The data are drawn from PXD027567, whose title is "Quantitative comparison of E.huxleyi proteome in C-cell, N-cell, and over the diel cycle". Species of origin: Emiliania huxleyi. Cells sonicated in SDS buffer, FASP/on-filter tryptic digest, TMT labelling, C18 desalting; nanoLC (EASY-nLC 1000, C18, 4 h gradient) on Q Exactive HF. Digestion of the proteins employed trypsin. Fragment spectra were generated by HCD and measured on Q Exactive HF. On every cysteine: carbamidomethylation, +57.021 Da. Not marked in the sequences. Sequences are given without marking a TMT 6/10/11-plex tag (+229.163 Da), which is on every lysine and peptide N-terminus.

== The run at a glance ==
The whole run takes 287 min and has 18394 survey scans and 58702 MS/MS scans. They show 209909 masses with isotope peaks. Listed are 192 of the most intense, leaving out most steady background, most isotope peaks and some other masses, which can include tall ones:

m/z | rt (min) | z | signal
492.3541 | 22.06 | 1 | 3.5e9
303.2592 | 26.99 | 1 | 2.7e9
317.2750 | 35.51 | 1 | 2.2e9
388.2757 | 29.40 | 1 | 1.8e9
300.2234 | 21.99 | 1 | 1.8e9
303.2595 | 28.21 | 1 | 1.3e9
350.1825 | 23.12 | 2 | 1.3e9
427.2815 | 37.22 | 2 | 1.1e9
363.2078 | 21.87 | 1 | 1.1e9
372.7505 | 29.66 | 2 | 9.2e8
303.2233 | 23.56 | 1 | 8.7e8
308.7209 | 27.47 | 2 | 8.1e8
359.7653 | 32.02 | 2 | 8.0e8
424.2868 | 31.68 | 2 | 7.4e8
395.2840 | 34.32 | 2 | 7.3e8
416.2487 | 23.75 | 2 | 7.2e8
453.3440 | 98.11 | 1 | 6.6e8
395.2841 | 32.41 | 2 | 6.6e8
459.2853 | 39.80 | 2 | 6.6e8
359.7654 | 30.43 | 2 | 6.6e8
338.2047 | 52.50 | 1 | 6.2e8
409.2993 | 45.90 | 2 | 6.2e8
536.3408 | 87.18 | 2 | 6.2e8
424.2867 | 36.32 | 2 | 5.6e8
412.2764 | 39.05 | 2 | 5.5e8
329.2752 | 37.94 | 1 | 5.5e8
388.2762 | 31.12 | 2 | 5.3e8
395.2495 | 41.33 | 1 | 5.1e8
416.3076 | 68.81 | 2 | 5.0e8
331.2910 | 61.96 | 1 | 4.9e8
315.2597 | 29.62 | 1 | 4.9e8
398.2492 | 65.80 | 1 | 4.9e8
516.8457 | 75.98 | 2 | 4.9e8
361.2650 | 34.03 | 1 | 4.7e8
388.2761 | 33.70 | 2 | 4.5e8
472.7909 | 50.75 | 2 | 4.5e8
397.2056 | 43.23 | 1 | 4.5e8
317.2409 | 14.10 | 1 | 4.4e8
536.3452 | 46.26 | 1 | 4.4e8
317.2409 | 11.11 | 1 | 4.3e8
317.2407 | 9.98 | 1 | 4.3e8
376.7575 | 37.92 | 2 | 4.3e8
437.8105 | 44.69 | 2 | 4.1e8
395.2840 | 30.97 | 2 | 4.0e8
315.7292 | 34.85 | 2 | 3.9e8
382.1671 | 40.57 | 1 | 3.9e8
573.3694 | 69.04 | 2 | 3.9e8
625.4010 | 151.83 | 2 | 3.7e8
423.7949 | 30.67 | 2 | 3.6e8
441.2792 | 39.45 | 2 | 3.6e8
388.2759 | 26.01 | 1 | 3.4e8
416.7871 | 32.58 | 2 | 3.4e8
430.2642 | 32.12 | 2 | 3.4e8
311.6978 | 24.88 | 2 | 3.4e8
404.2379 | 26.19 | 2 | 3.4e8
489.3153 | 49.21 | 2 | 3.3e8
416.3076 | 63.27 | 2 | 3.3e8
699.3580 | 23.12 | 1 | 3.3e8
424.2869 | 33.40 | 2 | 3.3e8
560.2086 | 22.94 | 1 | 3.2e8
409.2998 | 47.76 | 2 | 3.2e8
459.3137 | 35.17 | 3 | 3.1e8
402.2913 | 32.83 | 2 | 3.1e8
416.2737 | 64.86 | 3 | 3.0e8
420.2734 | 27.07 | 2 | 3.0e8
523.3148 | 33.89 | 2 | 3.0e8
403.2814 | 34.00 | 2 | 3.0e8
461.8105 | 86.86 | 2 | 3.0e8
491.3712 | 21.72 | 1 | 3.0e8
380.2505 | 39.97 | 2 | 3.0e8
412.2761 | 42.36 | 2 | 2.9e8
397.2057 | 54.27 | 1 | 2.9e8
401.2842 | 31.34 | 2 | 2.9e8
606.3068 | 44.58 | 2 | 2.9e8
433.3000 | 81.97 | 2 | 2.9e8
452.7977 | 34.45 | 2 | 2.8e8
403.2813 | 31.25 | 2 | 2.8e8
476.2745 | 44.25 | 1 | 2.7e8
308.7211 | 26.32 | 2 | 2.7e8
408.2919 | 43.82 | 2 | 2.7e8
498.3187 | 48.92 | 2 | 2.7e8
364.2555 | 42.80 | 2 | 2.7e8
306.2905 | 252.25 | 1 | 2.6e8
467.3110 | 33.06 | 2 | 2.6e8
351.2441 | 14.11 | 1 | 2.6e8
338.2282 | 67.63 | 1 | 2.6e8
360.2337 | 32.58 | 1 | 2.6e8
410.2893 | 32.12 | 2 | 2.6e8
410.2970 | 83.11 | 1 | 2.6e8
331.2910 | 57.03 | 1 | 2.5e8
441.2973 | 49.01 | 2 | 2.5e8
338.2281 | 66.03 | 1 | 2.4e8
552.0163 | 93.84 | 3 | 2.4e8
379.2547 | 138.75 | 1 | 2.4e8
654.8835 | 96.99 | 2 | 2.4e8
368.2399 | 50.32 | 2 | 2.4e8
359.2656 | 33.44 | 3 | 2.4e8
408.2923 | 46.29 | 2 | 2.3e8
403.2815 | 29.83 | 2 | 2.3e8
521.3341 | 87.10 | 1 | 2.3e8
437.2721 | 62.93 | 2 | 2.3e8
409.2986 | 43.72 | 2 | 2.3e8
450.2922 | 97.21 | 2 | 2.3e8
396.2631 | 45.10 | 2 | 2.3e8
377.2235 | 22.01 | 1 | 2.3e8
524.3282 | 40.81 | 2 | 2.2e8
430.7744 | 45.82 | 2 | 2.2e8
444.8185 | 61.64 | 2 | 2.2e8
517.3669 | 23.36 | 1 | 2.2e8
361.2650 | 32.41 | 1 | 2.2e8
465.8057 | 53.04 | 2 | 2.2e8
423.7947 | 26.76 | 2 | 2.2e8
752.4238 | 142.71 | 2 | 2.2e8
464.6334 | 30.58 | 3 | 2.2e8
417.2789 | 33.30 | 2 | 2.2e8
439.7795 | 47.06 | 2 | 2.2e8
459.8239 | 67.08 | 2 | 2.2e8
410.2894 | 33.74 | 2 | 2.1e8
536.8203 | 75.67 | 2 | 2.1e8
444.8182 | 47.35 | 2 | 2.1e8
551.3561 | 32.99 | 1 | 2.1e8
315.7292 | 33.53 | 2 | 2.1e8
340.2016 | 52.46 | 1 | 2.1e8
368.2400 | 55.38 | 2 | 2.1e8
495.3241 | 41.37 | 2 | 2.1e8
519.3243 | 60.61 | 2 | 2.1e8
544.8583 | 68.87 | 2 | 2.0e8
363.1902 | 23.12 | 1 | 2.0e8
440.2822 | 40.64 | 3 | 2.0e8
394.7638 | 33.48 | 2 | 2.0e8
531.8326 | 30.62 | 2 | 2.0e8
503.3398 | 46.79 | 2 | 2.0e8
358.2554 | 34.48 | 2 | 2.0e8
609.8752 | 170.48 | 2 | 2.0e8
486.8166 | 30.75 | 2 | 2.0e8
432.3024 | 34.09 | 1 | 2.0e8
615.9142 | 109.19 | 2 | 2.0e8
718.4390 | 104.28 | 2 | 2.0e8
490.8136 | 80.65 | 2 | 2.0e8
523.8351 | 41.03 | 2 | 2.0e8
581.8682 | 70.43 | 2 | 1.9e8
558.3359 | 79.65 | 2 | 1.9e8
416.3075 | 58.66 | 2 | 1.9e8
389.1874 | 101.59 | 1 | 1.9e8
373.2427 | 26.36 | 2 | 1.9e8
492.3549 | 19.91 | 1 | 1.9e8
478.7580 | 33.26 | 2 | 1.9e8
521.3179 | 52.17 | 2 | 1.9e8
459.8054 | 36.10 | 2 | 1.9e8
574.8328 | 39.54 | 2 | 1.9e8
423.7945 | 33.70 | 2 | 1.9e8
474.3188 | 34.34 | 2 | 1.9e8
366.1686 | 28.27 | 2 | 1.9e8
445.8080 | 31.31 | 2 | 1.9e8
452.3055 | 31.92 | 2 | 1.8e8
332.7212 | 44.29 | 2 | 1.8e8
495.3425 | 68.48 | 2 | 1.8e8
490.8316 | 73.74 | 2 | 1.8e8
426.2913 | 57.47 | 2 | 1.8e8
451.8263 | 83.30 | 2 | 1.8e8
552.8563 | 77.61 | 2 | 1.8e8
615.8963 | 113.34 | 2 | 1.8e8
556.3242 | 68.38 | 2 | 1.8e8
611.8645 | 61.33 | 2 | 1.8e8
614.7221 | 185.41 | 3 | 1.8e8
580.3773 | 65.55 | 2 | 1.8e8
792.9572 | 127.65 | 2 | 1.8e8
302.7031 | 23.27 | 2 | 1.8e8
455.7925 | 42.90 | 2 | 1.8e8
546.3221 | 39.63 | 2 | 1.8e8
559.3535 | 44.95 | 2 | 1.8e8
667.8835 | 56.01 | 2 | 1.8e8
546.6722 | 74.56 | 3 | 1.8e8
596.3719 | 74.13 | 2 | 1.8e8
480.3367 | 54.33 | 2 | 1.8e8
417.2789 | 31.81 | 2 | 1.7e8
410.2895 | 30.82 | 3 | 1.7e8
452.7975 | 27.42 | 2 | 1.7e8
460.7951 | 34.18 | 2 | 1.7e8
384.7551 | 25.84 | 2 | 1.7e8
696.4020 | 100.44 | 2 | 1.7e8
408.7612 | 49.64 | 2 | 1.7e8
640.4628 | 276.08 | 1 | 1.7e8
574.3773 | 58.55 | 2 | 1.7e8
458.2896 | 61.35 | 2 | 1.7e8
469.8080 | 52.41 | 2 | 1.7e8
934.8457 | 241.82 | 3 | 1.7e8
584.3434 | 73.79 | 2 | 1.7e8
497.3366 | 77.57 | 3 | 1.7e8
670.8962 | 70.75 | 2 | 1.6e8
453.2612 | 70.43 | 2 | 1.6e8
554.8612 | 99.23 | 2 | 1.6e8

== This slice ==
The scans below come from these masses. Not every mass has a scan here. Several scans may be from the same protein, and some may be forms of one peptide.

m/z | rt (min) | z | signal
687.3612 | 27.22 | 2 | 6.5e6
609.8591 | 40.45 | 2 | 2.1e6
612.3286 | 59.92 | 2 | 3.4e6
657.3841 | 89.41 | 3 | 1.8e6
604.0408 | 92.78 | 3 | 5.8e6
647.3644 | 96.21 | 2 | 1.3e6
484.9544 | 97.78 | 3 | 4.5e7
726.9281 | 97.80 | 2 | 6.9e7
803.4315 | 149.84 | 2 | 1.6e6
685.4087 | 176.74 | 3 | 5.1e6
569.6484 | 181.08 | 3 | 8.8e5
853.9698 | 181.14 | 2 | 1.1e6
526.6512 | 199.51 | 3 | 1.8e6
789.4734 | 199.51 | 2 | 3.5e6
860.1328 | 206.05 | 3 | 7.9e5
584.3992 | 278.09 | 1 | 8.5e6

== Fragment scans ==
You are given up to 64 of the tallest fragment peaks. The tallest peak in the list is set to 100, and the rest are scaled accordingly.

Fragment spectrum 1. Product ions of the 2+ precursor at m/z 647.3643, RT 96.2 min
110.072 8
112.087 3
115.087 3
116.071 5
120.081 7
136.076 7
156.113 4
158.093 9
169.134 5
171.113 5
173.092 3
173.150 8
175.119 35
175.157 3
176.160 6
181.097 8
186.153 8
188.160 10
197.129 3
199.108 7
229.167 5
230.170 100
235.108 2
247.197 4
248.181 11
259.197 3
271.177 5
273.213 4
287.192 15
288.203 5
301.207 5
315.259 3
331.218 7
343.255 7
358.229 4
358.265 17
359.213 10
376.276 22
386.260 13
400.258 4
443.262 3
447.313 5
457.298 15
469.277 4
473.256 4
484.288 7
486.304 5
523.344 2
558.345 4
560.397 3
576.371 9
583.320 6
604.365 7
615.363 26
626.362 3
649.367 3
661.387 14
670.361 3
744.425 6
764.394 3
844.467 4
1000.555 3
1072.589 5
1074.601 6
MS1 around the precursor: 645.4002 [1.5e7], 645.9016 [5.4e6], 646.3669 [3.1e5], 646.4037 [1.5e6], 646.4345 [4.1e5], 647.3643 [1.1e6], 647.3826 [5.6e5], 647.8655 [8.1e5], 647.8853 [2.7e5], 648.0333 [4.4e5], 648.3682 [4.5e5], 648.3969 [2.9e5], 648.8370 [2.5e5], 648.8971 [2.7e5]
Proposed sequence: GVAFGM[+15.9949]PTIR
Probability correct: 0.95
From: 2-oxoisovalerate dehydrogenase subunit alpha (EHUX00137_LOCUS34270, A0A7S3T8R7)
Peak assignments: immonium R-17 (112.087); immonium F (120.081); y(1)-17 (158.093); y(1) (175.119); intact tag (230.170); a(1) (259.197); y(2)-17 (271.177); b(1) (287.192); y(2) (288.203); a(2) (358.265); b(2) (386.260); b(3) (457.298); y(4)-17 (469.277); y(4) (486.304); a(4) (576.371); b(4) (604.365); p-64(2+) (615.363); y(6)-64 (626.362); b(5) (661.387); b(6)-64 (744.425); y(8)-64 (844.467)

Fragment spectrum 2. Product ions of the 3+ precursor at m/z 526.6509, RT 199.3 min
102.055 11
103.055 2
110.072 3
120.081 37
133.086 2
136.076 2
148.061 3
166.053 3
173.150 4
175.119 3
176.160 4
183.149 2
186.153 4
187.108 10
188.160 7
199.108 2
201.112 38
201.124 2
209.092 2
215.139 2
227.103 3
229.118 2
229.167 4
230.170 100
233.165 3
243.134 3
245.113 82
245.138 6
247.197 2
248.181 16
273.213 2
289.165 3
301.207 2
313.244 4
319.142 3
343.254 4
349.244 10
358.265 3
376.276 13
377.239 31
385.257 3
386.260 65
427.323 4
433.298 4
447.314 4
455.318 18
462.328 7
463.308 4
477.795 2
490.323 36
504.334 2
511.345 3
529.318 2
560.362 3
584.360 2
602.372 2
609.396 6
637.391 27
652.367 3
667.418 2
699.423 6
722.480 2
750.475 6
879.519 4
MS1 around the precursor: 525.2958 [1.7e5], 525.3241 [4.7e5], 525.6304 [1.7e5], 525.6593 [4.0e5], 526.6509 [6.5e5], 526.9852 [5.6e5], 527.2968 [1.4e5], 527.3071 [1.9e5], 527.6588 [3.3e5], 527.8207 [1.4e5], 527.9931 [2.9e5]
Proposed sequence: FIFLEPKPE
Probability correct: 0.99
From: Photosystem II 12 kDa extrinsic protein (EHUX00137_LOCUS38359, A0A6V2VZD9)
Peak assignments: immonium E (102.055); immonium F (120.081); y(1) (148.061); internal-LE-28 (215.139); y(2)-18 (227.103); intact tag (230.170); internal-LE (243.134); y(2) (245.113); a(1) (349.244); b(1) (377.239); internal-PK-28 (427.323); internal-PK (455.318); a(2) (462.328); b(2) (490.323); y(3)-18 (584.360); y(3) (602.372); a(3) (609.396); b(3) (637.391); b(7)(2+) (667.418); y(4) (699.423); a(4) (722.480); b(4) (750.475); b(5) (879.519)

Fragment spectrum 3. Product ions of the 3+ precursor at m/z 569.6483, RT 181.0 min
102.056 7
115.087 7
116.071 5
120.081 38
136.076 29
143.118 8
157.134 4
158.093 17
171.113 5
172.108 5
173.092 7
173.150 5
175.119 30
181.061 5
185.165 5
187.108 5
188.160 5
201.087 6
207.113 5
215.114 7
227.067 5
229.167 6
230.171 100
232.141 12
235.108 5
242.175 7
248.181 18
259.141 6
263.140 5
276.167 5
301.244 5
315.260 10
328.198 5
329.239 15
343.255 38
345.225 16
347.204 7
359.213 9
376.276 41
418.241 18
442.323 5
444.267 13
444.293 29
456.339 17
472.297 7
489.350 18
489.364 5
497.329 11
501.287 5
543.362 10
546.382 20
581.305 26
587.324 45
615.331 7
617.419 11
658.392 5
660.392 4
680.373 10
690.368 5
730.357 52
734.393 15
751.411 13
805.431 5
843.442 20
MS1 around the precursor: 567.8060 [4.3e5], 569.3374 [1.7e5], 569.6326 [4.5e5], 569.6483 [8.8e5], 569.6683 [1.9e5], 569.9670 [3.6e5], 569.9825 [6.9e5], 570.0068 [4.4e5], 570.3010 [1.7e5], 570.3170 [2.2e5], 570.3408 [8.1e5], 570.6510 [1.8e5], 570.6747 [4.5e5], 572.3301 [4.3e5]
Proposed sequence: VDGNDLLAVYAATR
Probability correct: 0.99
From: 2-oxoisovalerate dehydrogenase subunit alpha (EHUX00137_LOCUS34270, A0A7S3T8R7)
Peak assignments: immonium Y (136.076); y(1)-17 (158.093); y(1) (175.119); intact tag (230.171); y(2)-17 (259.141); y(2) (276.167); a(1) (301.244); b(1) (329.239); y(3) (347.204); y(4) (418.241); b(2) (444.267); b(3) (501.287); y(5) (581.305); b(4) (615.331); y(6) (680.373); b(5) (730.357); y(7) (751.411); b(6) (843.442)

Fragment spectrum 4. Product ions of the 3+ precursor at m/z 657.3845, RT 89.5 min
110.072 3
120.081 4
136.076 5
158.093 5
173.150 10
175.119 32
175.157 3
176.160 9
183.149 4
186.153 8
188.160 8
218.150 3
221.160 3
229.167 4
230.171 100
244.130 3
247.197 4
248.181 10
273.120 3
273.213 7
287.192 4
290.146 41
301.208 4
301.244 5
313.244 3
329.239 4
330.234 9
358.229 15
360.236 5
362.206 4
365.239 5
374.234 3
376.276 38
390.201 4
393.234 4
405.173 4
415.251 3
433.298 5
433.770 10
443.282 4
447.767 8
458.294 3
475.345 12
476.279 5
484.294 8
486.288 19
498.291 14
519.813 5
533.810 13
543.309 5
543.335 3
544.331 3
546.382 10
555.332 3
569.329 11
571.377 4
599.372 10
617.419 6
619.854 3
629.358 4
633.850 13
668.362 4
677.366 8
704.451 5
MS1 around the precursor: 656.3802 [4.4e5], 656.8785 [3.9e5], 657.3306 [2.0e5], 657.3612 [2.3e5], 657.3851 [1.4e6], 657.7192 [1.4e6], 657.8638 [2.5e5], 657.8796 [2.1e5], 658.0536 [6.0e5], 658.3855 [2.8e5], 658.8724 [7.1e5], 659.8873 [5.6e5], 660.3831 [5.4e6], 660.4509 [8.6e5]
Proposed sequence: CKFTAAESAAVK
Probability correct: 0.99
From: Photosystem II 12 kDa extrinsic protein (EHUX00137_LOCUS38359, A0A6V2VZD9)
Peak assignments: immonium F (120.081); intact tag (230.171); internal-TAA (244.130); a(1) (362.206); b(2)(2+) (374.234); y(1) (376.276); b(1) (390.201); b(3)(2+) (447.767); y(2) (475.345); b(4)(2+) (498.291); b(5)(2+) (533.810); y(3) (546.382); b(6)(2+) (569.329); y(4) (617.419); b(7)(2+) (633.850); b(8)-18(2+) (668.362); b(8)(2+) (677.366); y(5) (704.451)

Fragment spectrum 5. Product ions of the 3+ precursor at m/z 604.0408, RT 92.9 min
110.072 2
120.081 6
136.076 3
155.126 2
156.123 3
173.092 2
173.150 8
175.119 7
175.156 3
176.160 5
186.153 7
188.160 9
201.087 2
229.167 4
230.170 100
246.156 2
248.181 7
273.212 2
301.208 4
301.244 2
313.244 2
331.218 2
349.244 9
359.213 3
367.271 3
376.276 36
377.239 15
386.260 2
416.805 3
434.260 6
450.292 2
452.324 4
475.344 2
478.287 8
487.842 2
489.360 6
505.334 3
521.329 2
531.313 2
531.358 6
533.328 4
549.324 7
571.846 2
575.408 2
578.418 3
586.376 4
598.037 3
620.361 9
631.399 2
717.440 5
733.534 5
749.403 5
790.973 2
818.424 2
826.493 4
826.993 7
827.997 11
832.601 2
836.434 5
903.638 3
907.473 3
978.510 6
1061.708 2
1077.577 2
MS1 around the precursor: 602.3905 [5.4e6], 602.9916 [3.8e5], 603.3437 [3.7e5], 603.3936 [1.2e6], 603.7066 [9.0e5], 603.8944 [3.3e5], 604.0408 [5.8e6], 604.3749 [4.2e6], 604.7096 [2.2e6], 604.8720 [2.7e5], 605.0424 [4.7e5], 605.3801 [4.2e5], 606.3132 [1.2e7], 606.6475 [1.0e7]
Proposed sequence: FTAAESAAVKK
Probability correct: 0.99
From: Photosystem II 12 kDa extrinsic protein (EHUX00137_LOCUS38359, A0A6V2VZD9)
Peak assignments: immonium F (120.081); internal-TA (173.092); internal-AE (201.087); intact tag (230.170); a(1) (349.244); y(2)(2+) (367.271); y(1) (376.276); b(1) (377.239); y(3)(2+) (416.805); a(2) (450.292); y(4)(2+) (452.324); b(2) (478.287); y(5)(2+) (487.842); a(3) (521.329); b(3)-18 (531.313); y(6)(2+) (531.358); b(3) (549.324); p-18(3+) (598.037); b(4) (620.361); y(8)(2+) (631.399); y(10)(2+) (717.440); y(2) (733.534); b(5) (749.403); b(6)-18 (818.424); y(3) (832.601); b(6) (836.434); y(4) (903.638); b(7) (907.473); b(8) (978.510); y(6) (1061.708); b(9) (1077.577)

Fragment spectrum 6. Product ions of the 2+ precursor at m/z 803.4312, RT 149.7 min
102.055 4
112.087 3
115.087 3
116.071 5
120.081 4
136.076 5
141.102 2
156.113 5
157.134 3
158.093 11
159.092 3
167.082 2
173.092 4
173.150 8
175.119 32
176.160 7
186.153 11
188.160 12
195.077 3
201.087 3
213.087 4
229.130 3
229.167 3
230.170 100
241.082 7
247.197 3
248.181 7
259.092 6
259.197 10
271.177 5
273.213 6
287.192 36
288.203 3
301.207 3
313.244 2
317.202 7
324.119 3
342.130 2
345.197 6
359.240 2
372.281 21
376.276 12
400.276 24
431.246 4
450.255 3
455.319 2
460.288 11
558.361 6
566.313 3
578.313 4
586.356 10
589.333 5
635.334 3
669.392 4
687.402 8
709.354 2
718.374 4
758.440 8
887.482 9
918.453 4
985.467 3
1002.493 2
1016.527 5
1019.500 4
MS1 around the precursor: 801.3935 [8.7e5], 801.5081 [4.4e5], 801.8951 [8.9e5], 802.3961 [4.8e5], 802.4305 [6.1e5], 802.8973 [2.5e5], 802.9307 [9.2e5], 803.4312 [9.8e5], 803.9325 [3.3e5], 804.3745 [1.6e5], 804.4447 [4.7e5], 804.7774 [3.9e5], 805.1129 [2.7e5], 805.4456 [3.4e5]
Proposed sequence: GLWTAEEETALR via the M+1 peak
Probability correct: 0.99
From: 2-oxoisovalerate dehydrogenase subunit alpha (EHUX00137_LOCUS34270, A0A7S3T8R7)
Peak assignments: immonium E (102.055); immonium R-17 (112.087); y(1)-17 (158.093); immonium W (159.092); internal-TA (173.092); y(1) (175.119); internal-AE (201.087); intact tag (230.170); internal-EE-18 (241.082); internal-EE (259.092); a(1) (259.197); y(2)-17 (271.177); b(1) (287.192); y(2) (288.203); y(3) (359.240); a(2) (372.281); b(2) (400.276); y(4) (460.288); a(3) (558.361); b(3) (586.356); y(5) (589.333); b(4)-18 (669.392); b(4) (687.402); y(6) (718.374); b(5) (758.440); b(6) (887.482); y(8) (918.453); b(7) (1016.527); y(9) (1019.500)

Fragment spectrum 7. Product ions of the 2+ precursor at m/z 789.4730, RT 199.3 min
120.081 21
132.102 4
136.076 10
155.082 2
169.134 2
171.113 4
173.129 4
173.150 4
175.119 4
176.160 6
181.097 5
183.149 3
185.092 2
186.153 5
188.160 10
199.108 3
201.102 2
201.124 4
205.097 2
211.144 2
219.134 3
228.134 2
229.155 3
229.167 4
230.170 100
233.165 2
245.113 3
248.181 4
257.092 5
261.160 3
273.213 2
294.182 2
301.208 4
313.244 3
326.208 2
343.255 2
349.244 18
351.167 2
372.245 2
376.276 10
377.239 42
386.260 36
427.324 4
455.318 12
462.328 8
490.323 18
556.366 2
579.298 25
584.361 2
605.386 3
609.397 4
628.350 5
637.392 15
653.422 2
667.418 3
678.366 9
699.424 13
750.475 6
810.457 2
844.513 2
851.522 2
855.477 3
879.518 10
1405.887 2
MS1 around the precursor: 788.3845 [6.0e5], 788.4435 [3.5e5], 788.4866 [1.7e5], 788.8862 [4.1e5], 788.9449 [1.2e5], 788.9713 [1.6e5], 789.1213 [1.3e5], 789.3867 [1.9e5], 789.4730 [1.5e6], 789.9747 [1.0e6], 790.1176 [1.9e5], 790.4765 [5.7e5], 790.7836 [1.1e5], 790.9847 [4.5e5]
The same neutral mass as scan 2, in a different charge state and at about the same time. Shared peaks include scan 2's b(1), b(2), b(3), b(4), b(5), b(7)(2+), y(2) and y(4).
Proposed sequence: FIFLEPKPE
Probability correct: 0.98
From: Photosystem II 12 kDa extrinsic protein (EHUX00137_LOCUS38359, A0A6V2VZD9)
Peak assignments: immonium F (120.081); intact tag (230.170); y(2) (245.113); a(1) (349.244); b(1) (377.239); a(2) (462.328); b(2) (490.323); y(3)-18 (584.361); a(3) (609.397); b(3) (637.392); b(7)(2+) (667.418); y(4) (699.424); b(4) (750.475); y(5)-18 (810.457); a(5) (851.522); b(5) (879.518)

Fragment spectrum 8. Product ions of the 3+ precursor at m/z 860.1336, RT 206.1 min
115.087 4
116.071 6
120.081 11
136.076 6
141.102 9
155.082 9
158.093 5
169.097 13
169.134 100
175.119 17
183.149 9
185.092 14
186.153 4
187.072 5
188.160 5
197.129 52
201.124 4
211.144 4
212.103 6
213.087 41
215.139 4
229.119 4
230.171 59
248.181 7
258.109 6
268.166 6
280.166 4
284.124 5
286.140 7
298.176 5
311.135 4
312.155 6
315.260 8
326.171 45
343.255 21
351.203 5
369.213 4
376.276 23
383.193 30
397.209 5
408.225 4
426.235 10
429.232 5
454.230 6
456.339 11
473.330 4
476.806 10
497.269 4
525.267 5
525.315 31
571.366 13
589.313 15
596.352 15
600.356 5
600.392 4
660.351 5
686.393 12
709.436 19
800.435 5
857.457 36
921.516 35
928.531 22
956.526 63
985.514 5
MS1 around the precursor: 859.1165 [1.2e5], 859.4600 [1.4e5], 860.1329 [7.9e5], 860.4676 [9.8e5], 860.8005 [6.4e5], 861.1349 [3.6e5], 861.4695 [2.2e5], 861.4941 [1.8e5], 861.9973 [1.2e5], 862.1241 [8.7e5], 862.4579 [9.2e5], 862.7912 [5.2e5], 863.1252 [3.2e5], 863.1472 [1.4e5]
Proposed sequence: LIDDNGVPVEGAALPDIAPAVM[+15.9949]R
Probability correct: 0.98
From: 2-oxoisovalerate dehydrogenase subunit alpha (EHUX00137_LOCUS34270, A0A7S3T8R7)
Peak assignments: y(1)-17 (158.093); y(1) (175.119); intact tag (230.171); internal-EGA (258.109); internal-PAV (268.166); internal-VEG (286.140); a(1) (315.260); internal-PVE (326.171); b(1) (343.255); internal-PVEG (383.193); internal-ALPD (397.209); internal-PVEGA (454.230); b(2) (456.339); internal-PVEGAA (525.267); y(5)-64 (525.315); b(3) (571.366); y(5) (589.313); y(6)-64 (596.352); y(6) (660.351); b(4) (686.393); y(7)-64 (709.436); b(5) (800.435); b(6) (857.457); y(9)-64 (921.516); a(7) (928.531); b(7) (956.526); y(9) (985.514)

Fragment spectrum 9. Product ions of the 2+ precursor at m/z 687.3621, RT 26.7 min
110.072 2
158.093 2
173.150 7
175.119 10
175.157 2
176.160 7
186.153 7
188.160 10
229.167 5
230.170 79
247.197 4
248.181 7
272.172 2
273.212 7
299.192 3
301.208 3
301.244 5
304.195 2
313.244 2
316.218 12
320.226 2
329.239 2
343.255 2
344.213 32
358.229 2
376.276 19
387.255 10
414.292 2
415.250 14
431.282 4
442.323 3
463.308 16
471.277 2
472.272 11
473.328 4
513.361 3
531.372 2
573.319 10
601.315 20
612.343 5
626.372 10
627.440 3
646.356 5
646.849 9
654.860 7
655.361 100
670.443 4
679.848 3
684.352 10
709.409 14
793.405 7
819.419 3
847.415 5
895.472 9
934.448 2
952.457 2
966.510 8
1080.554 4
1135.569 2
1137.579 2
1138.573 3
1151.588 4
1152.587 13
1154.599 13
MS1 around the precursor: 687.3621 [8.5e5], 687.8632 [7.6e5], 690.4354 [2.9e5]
Proposed sequence: NAGEM[+15.9949]YSK
Probability correct: 0.99
From: Photosystem II 12 kDa extrinsic protein (EHUX00137_LOCUS38359, A0A6V2VZD9)
Peak assignments: intact tag (230.170); a(1) (316.218); b(1) (344.213); y(1) (376.276); a(2) (387.255); b(2) (415.250); y(2) (463.308); b(3) (472.272); a(4) (573.319); b(4) (601.315); y(3) (626.372); p-64(2+) (655.361); b(5)-64 (684.352); y(4)-64 (709.409); b(6)-64 (847.415); y(6)-64 (895.472); b(7)-64 (934.448); y(7)-64 (966.510)

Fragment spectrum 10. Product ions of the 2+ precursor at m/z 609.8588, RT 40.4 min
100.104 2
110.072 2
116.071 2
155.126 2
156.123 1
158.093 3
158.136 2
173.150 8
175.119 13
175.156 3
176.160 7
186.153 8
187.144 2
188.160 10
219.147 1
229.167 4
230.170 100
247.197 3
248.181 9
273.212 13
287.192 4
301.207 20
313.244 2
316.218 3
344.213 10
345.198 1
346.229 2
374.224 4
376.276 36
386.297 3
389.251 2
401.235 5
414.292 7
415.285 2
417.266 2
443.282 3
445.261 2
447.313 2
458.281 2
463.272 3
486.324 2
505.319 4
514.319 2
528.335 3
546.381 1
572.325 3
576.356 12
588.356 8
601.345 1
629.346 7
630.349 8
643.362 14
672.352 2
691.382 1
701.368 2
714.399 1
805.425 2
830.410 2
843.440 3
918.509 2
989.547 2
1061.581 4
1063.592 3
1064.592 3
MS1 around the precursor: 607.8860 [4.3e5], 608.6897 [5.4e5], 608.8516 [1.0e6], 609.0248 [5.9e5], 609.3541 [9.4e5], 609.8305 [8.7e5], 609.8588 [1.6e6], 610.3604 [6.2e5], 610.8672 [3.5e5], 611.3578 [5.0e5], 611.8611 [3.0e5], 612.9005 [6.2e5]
Proposed sequence: ALNDAEK
Probability correct: 0.95
From: 2-oxoisovalerate dehydrogenase subunit alpha (EHUX00137_LOCUS34270, A0A7S3T8R7)
Peak assignments: intact tag (230.170); a(1) (273.212); b(1) (301.207); y(1) (376.276); a(2) (386.297); b(2) (414.292); y(2) (505.319); b(3) (528.335); y(3) (576.356); p-17(2+) (601.345); b(4) (643.362); y(4) (691.382); b(5) (714.399); y(5) (805.425); b(6) (843.440); y(6) (918.509)
Probably co-isolated: NVEEETLR (2+), giving y(1) (175.119); y(3) (389.251); b(2) (443.282); b(3) (572.325); b(4) (701.368); b(5) (830.410)

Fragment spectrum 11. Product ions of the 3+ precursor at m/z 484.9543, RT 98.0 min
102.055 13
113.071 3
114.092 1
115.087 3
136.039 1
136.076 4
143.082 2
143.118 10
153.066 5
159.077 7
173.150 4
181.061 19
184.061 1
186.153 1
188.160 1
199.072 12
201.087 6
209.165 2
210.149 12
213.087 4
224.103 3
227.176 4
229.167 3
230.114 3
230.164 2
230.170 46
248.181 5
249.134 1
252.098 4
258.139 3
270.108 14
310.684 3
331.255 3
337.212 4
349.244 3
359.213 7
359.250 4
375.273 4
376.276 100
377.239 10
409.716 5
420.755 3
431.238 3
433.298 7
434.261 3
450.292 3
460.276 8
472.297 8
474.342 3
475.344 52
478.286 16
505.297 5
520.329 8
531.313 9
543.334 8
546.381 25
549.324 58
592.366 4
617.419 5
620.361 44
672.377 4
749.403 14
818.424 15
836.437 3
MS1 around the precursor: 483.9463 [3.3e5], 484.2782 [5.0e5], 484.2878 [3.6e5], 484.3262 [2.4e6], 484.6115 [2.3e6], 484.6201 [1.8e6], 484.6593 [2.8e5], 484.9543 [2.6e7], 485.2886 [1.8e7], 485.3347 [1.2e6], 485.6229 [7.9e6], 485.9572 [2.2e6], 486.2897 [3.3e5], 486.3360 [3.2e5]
Relative to scan 5, this peptide measures about 357.26 Da lighter. Recurring here: scan 5's b(1), b(2), b(3), b(4), b(5), b(6) and y(1). Moved by the same mass: that scan's y(3) to 475.344 (y(2) here), y(4) to 546.381 (y(3) here).
Proposed sequence: FTAAESAAVK
Probability correct: 0.99
From: Photosystem II 12 kDa extrinsic protein (EHUX00137_LOCUS38359, A0A6V2VZD9)
Peak assignments: immonium E (102.055); internal-AA-28 (115.087); internal-AA (143.082); internal-SA (159.077); internal-AE (201.087); internal-SAA (230.114); intact tag (230.170); a(1) (349.244); y(1)-17 (359.250); y(1) (376.276); b(1) (377.239); a(2) (450.292); b(2)-18 (460.276); y(2) (475.344); b(2) (478.286); b(3)-18 (531.313); y(3) (546.381); b(3) (549.324); a(4) (592.366); y(4) (617.419); b(4) (620.361); b(5) (749.403); b(6)-18 (818.424); b(6) (836.437)

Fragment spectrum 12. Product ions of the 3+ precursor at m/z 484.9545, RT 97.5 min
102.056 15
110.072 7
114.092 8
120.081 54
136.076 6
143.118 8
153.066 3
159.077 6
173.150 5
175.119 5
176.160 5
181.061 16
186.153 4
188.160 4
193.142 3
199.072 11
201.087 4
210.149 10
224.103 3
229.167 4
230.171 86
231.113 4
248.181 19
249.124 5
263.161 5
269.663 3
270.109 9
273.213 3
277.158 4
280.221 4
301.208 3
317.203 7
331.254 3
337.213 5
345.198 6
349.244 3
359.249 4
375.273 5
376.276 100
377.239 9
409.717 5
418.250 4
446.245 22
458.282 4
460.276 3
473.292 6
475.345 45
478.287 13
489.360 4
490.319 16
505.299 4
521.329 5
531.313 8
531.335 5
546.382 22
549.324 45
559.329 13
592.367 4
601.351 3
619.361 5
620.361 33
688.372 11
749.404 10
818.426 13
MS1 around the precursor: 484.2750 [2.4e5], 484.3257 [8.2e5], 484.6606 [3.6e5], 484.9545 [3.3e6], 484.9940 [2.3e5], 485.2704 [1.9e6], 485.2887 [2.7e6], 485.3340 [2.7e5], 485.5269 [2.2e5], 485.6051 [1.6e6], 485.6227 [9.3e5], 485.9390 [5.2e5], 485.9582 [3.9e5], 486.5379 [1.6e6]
Same precursor as scan 11. Recurring here: that scan's b(1), b(2), b(3), b(4), b(5), y(1), y(2) and y(3).
Proposed sequence: FTAAESAAVK
Probability correct: 0.99
From: Photosystem II 12 kDa extrinsic protein (EHUX00137_LOCUS38359, A0A6V2VZD9)
Peak assignments: immonium E (102.056); immonium F (120.081); internal-SA (159.077); internal-AE (201.087); intact tag (230.171); a(1) (349.244); y(1)-17 (359.249); y(1) (376.276); b(1) (377.239); b(2)-18 (460.276); y(2) (475.345); b(2) (478.287); a(3) (521.329); b(3)-18 (531.313); y(3) (546.382); b(3) (549.324); a(4) (592.367); b(4) (620.361); b(5) (749.404); b(6)-18 (818.426)

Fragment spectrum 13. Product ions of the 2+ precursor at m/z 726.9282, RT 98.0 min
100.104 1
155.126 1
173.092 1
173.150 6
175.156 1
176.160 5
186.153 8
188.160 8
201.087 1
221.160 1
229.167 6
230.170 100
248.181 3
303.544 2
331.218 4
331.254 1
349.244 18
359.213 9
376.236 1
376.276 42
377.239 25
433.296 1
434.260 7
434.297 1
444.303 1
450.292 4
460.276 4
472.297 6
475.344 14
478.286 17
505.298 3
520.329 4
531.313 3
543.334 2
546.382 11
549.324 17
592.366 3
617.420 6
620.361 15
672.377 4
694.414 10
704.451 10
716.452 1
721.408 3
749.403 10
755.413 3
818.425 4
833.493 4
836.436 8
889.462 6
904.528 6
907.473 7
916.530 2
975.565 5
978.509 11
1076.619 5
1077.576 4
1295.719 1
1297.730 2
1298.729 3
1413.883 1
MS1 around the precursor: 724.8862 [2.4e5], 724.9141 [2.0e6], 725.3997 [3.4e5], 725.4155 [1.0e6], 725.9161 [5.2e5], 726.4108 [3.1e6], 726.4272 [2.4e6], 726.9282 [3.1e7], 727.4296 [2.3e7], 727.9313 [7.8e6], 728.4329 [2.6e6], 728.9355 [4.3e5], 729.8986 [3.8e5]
Same neutral mass as scan 12, in a different charge state. The peaks in common include that scan's b(1), b(2), b(3), b(4), b(5), y(1), y(2) and y(3).
Proposed sequence: FTAAESAAVK
Probability correct: 0.99
From: Photosystem II 12 kDa extrinsic protein (EHUX00137_LOCUS38359, A0A6V2VZD9)
Peak assignments: internal-TA (173.092); internal-AE (201.087); intact tag (230.170); a(1) (349.244); y(1) (376.276); b(1) (377.239); a(2) (450.292); b(2)-18 (460.276); y(2) (475.344); b(2) (478.286); b(3)-18 (531.313); y(3) (546.382); b(3) (549.324); a(4) (592.366); y(4) (617.420); b(4) (620.361); y(5) (704.451); a(5) (721.408); b(5) (749.403); b(6)-18 (818.425); y(6) (833.493); b(6) (836.436); b(7)-18 (889.462); y(7) (904.528); b(7) (907.473); y(8) (975.565); b(8) (978.509); y(9) (1076.619); b(9) (1077.576)

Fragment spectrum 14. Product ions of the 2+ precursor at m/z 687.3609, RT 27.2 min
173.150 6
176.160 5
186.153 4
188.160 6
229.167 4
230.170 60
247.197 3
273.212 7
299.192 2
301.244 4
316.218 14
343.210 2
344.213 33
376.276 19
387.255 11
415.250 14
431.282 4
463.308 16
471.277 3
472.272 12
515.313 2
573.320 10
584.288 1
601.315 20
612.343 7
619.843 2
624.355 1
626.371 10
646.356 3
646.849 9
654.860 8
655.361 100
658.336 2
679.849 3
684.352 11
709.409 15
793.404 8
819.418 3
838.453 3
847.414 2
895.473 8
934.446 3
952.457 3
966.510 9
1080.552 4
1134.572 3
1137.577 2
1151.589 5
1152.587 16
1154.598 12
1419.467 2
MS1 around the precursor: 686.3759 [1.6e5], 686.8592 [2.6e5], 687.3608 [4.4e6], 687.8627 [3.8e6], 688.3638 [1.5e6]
The same precursor as scan 9. Shared peaks include that scan's b(1), b(2), b(3), b(4), y(1), y(2) and y(3).
Proposed sequence: NAGEM[+15.9949]YSK
Probability correct: 0.99
From: Photosystem II 12 kDa extrinsic protein (EHUX00137_LOCUS38359, A0A6V2VZD9)
Peak assignments: intact tag (230.170); a(1) (316.218); b(1) (344.213); y(1) (376.276); a(2) (387.255); b(2) (415.250); y(2) (463.308); b(3) (472.272); a(4) (573.320); b(4)-17 (584.288); b(4) (601.315); y(3) (626.371); p-64(2+) (655.361); b(5)-64 (684.352); y(4)-64 (709.409); y(5)-64 (838.453); b(6)-64 (847.414); y(6)-64 (895.473); b(7)-64 (934.446); y(7)-64 (966.510)

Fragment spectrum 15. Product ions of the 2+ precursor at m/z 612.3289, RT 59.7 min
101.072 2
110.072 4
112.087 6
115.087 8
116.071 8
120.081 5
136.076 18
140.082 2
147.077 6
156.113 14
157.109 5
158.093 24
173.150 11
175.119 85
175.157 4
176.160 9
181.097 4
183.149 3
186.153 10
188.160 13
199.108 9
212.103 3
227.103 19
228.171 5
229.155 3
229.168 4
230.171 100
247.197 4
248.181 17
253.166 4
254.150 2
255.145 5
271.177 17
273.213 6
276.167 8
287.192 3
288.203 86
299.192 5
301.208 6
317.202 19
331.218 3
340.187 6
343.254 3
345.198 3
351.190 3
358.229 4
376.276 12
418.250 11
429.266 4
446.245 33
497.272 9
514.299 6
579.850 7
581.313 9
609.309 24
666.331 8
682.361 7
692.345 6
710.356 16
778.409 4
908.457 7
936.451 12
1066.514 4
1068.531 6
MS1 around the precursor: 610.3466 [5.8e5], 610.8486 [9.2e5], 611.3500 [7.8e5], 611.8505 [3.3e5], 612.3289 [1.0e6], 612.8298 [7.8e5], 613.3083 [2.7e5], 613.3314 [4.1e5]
Proposed sequence: SEYTPELR
Probability correct: 0.99
From: 2-oxoisovalerate dehydrogenase subunit alpha (EHUX00137_LOCUS34270, A0A7S3T8R7)
Peak assignments: immonium R-17 (112.087); immonium Y (136.076); y(1)-18 (157.109); y(1)-17 (158.093); y(1) (175.119); internal-TP-18 (181.097); internal-TP (199.108); internal-PE (227.103); intact tag (230.171); y(2)-17 (271.177); y(2) (288.203); b(1) (317.202); internal-PEL (340.187); a(2) (418.250); b(2) (446.245); y(4)-17 (497.272); y(4) (514.299); a(3) (581.313); b(3) (609.309); a(4) (682.361); b(4)-18 (692.345); b(4) (710.356); y(6) (778.409); a(6) (908.457); b(6) (936.451)

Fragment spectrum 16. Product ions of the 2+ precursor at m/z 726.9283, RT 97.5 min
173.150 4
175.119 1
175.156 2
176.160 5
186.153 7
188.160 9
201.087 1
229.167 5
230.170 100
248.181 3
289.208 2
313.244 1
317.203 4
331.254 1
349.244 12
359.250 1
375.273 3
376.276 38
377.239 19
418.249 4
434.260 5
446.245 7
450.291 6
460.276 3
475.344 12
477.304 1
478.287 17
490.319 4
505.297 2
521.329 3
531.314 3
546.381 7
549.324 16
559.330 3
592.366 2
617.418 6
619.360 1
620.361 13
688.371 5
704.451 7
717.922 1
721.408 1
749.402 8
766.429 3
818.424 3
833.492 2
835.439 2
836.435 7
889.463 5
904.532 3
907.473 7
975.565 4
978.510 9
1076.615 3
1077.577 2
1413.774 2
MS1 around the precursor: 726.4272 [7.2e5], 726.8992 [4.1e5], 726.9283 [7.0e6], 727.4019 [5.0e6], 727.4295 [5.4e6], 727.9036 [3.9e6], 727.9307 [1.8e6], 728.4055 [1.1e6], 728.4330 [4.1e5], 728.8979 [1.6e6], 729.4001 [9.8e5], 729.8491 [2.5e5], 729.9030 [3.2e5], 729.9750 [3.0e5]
The same precursor as scan 13. Shared peaks include scan 13's y(2), y(3), y(4), y(5), y(6), y(7), y(8) and y(9).
Proposed sequence: FTAAESAAVK
Probability correct: 0.99
From: Photosystem II 12 kDa extrinsic protein (EHUX00137_LOCUS38359, A0A6V2VZD9)
Peak assignments: internal-AE (201.087); intact tag (230.170); a(1) (349.244); y(1)-17 (359.250); y(1) (376.276); b(1) (377.239); a(2) (450.291); b(2)-18 (460.276); y(2) (475.344); b(2) (478.287); a(3) (521.329); b(3)-18 (531.314); y(3) (546.381); b(3) (549.324); a(4) (592.366); y(4) (617.418); b(4) (620.361); y(5) (704.451); p-18(2+) (717.922); a(5) (721.408); b(5) (749.402); b(6)-18 (818.424); y(6) (833.492); b(6) (836.435); b(7)-18 (889.463); y(7) (904.532); b(7) (907.473); y(8) (975.565); b(8) (978.510); y(9) (1076.615); b(9) (1077.577)
Probably co-isolated: SELEFENK (2+), giving b(2) (446.245); y(2) (490.319); b(3) (559.330); y(3) (619.360); b(4) (688.371); y(4) (766.429); b(5) (835.439)

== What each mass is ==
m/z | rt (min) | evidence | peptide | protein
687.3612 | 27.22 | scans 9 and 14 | NAGEM[+15.9949]YSK | Photosystem II 12 kDa extrinsic protein (A0A6V2VZD9)
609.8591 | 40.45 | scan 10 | ALNDAEK | 2-oxoisovalerate dehydrogenase subunit alpha (A0A7S3T8R7)
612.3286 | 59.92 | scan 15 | SEYTPELR | 2-oxoisovalerate dehydrogenase subunit alpha (A0A7S3T8R7)
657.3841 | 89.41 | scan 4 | CKFTAAESAAVK | Photosystem II 12 kDa extrinsic protein (A0A6V2VZD9)
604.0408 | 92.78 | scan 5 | FTAAESAAVKK | Photosystem II 12 kDa extrinsic protein (A0A6V2VZD9)
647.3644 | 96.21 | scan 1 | GVAFGM[+15.9949]PTIR | 2-oxoisovalerate dehydrogenase subunit alpha (A0A7S3T8R7)
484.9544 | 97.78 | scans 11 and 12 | FTAAESAAVK | Photosystem II 12 kDa extrinsic protein (A0A6V2VZD9)
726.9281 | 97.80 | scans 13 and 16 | FTAAESAAVK | Photosystem II 12 kDa extrinsic protein (A0A6V2VZD9)
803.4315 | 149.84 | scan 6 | GLWTAEEETALR via the M+1 peak | 2-oxoisovalerate dehydrogenase subunit alpha (A0A7S3T8R7)
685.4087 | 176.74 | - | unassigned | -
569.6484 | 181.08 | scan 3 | VDGNDLLAVYAATR | 2-oxoisovalerate dehydrogenase subunit alpha (A0A7S3T8R7)
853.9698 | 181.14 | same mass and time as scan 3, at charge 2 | VDGNDLLAVYAATR | 2-oxoisovalerate dehydrogenase subunit alpha (A0A7S3T8R7)
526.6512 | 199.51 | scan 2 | FIFLEPKPE | Photosystem II 12 kDa extrinsic protein (A0A6V2VZD9)
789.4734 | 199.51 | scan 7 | FIFLEPKPE | Photosystem II 12 kDa extrinsic protein (A0A6V2VZD9)
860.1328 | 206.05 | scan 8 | LIDDNGVPVEGAALPDIAPAVM[+15.9949]R | 2-oxoisovalerate dehydrogenase subunit alpha (A0A7S3T8R7)
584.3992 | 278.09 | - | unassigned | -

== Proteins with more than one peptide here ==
- Scans 1, 3, 6, 8, 10 and 15: 6 peptides of 2-oxoisovalerate dehydrogenase subunit alpha (EHUX00137_LOCUS34270, A0A7S3T8R7). These scans cover residues 37-44, 62-84, 269-292, 360-371 and 381-387 of its 437 residues.
- Scans 2, 4, 5, 7, 9, 11, 12, 13, 14 and 16: 5 peptides of Photosystem II 12 kDa extrinsic protein (EHUX00137_LOCUS38359, A0A6V2VZD9). These scans cover residues 114-134 and 139-147 of its 159 residues.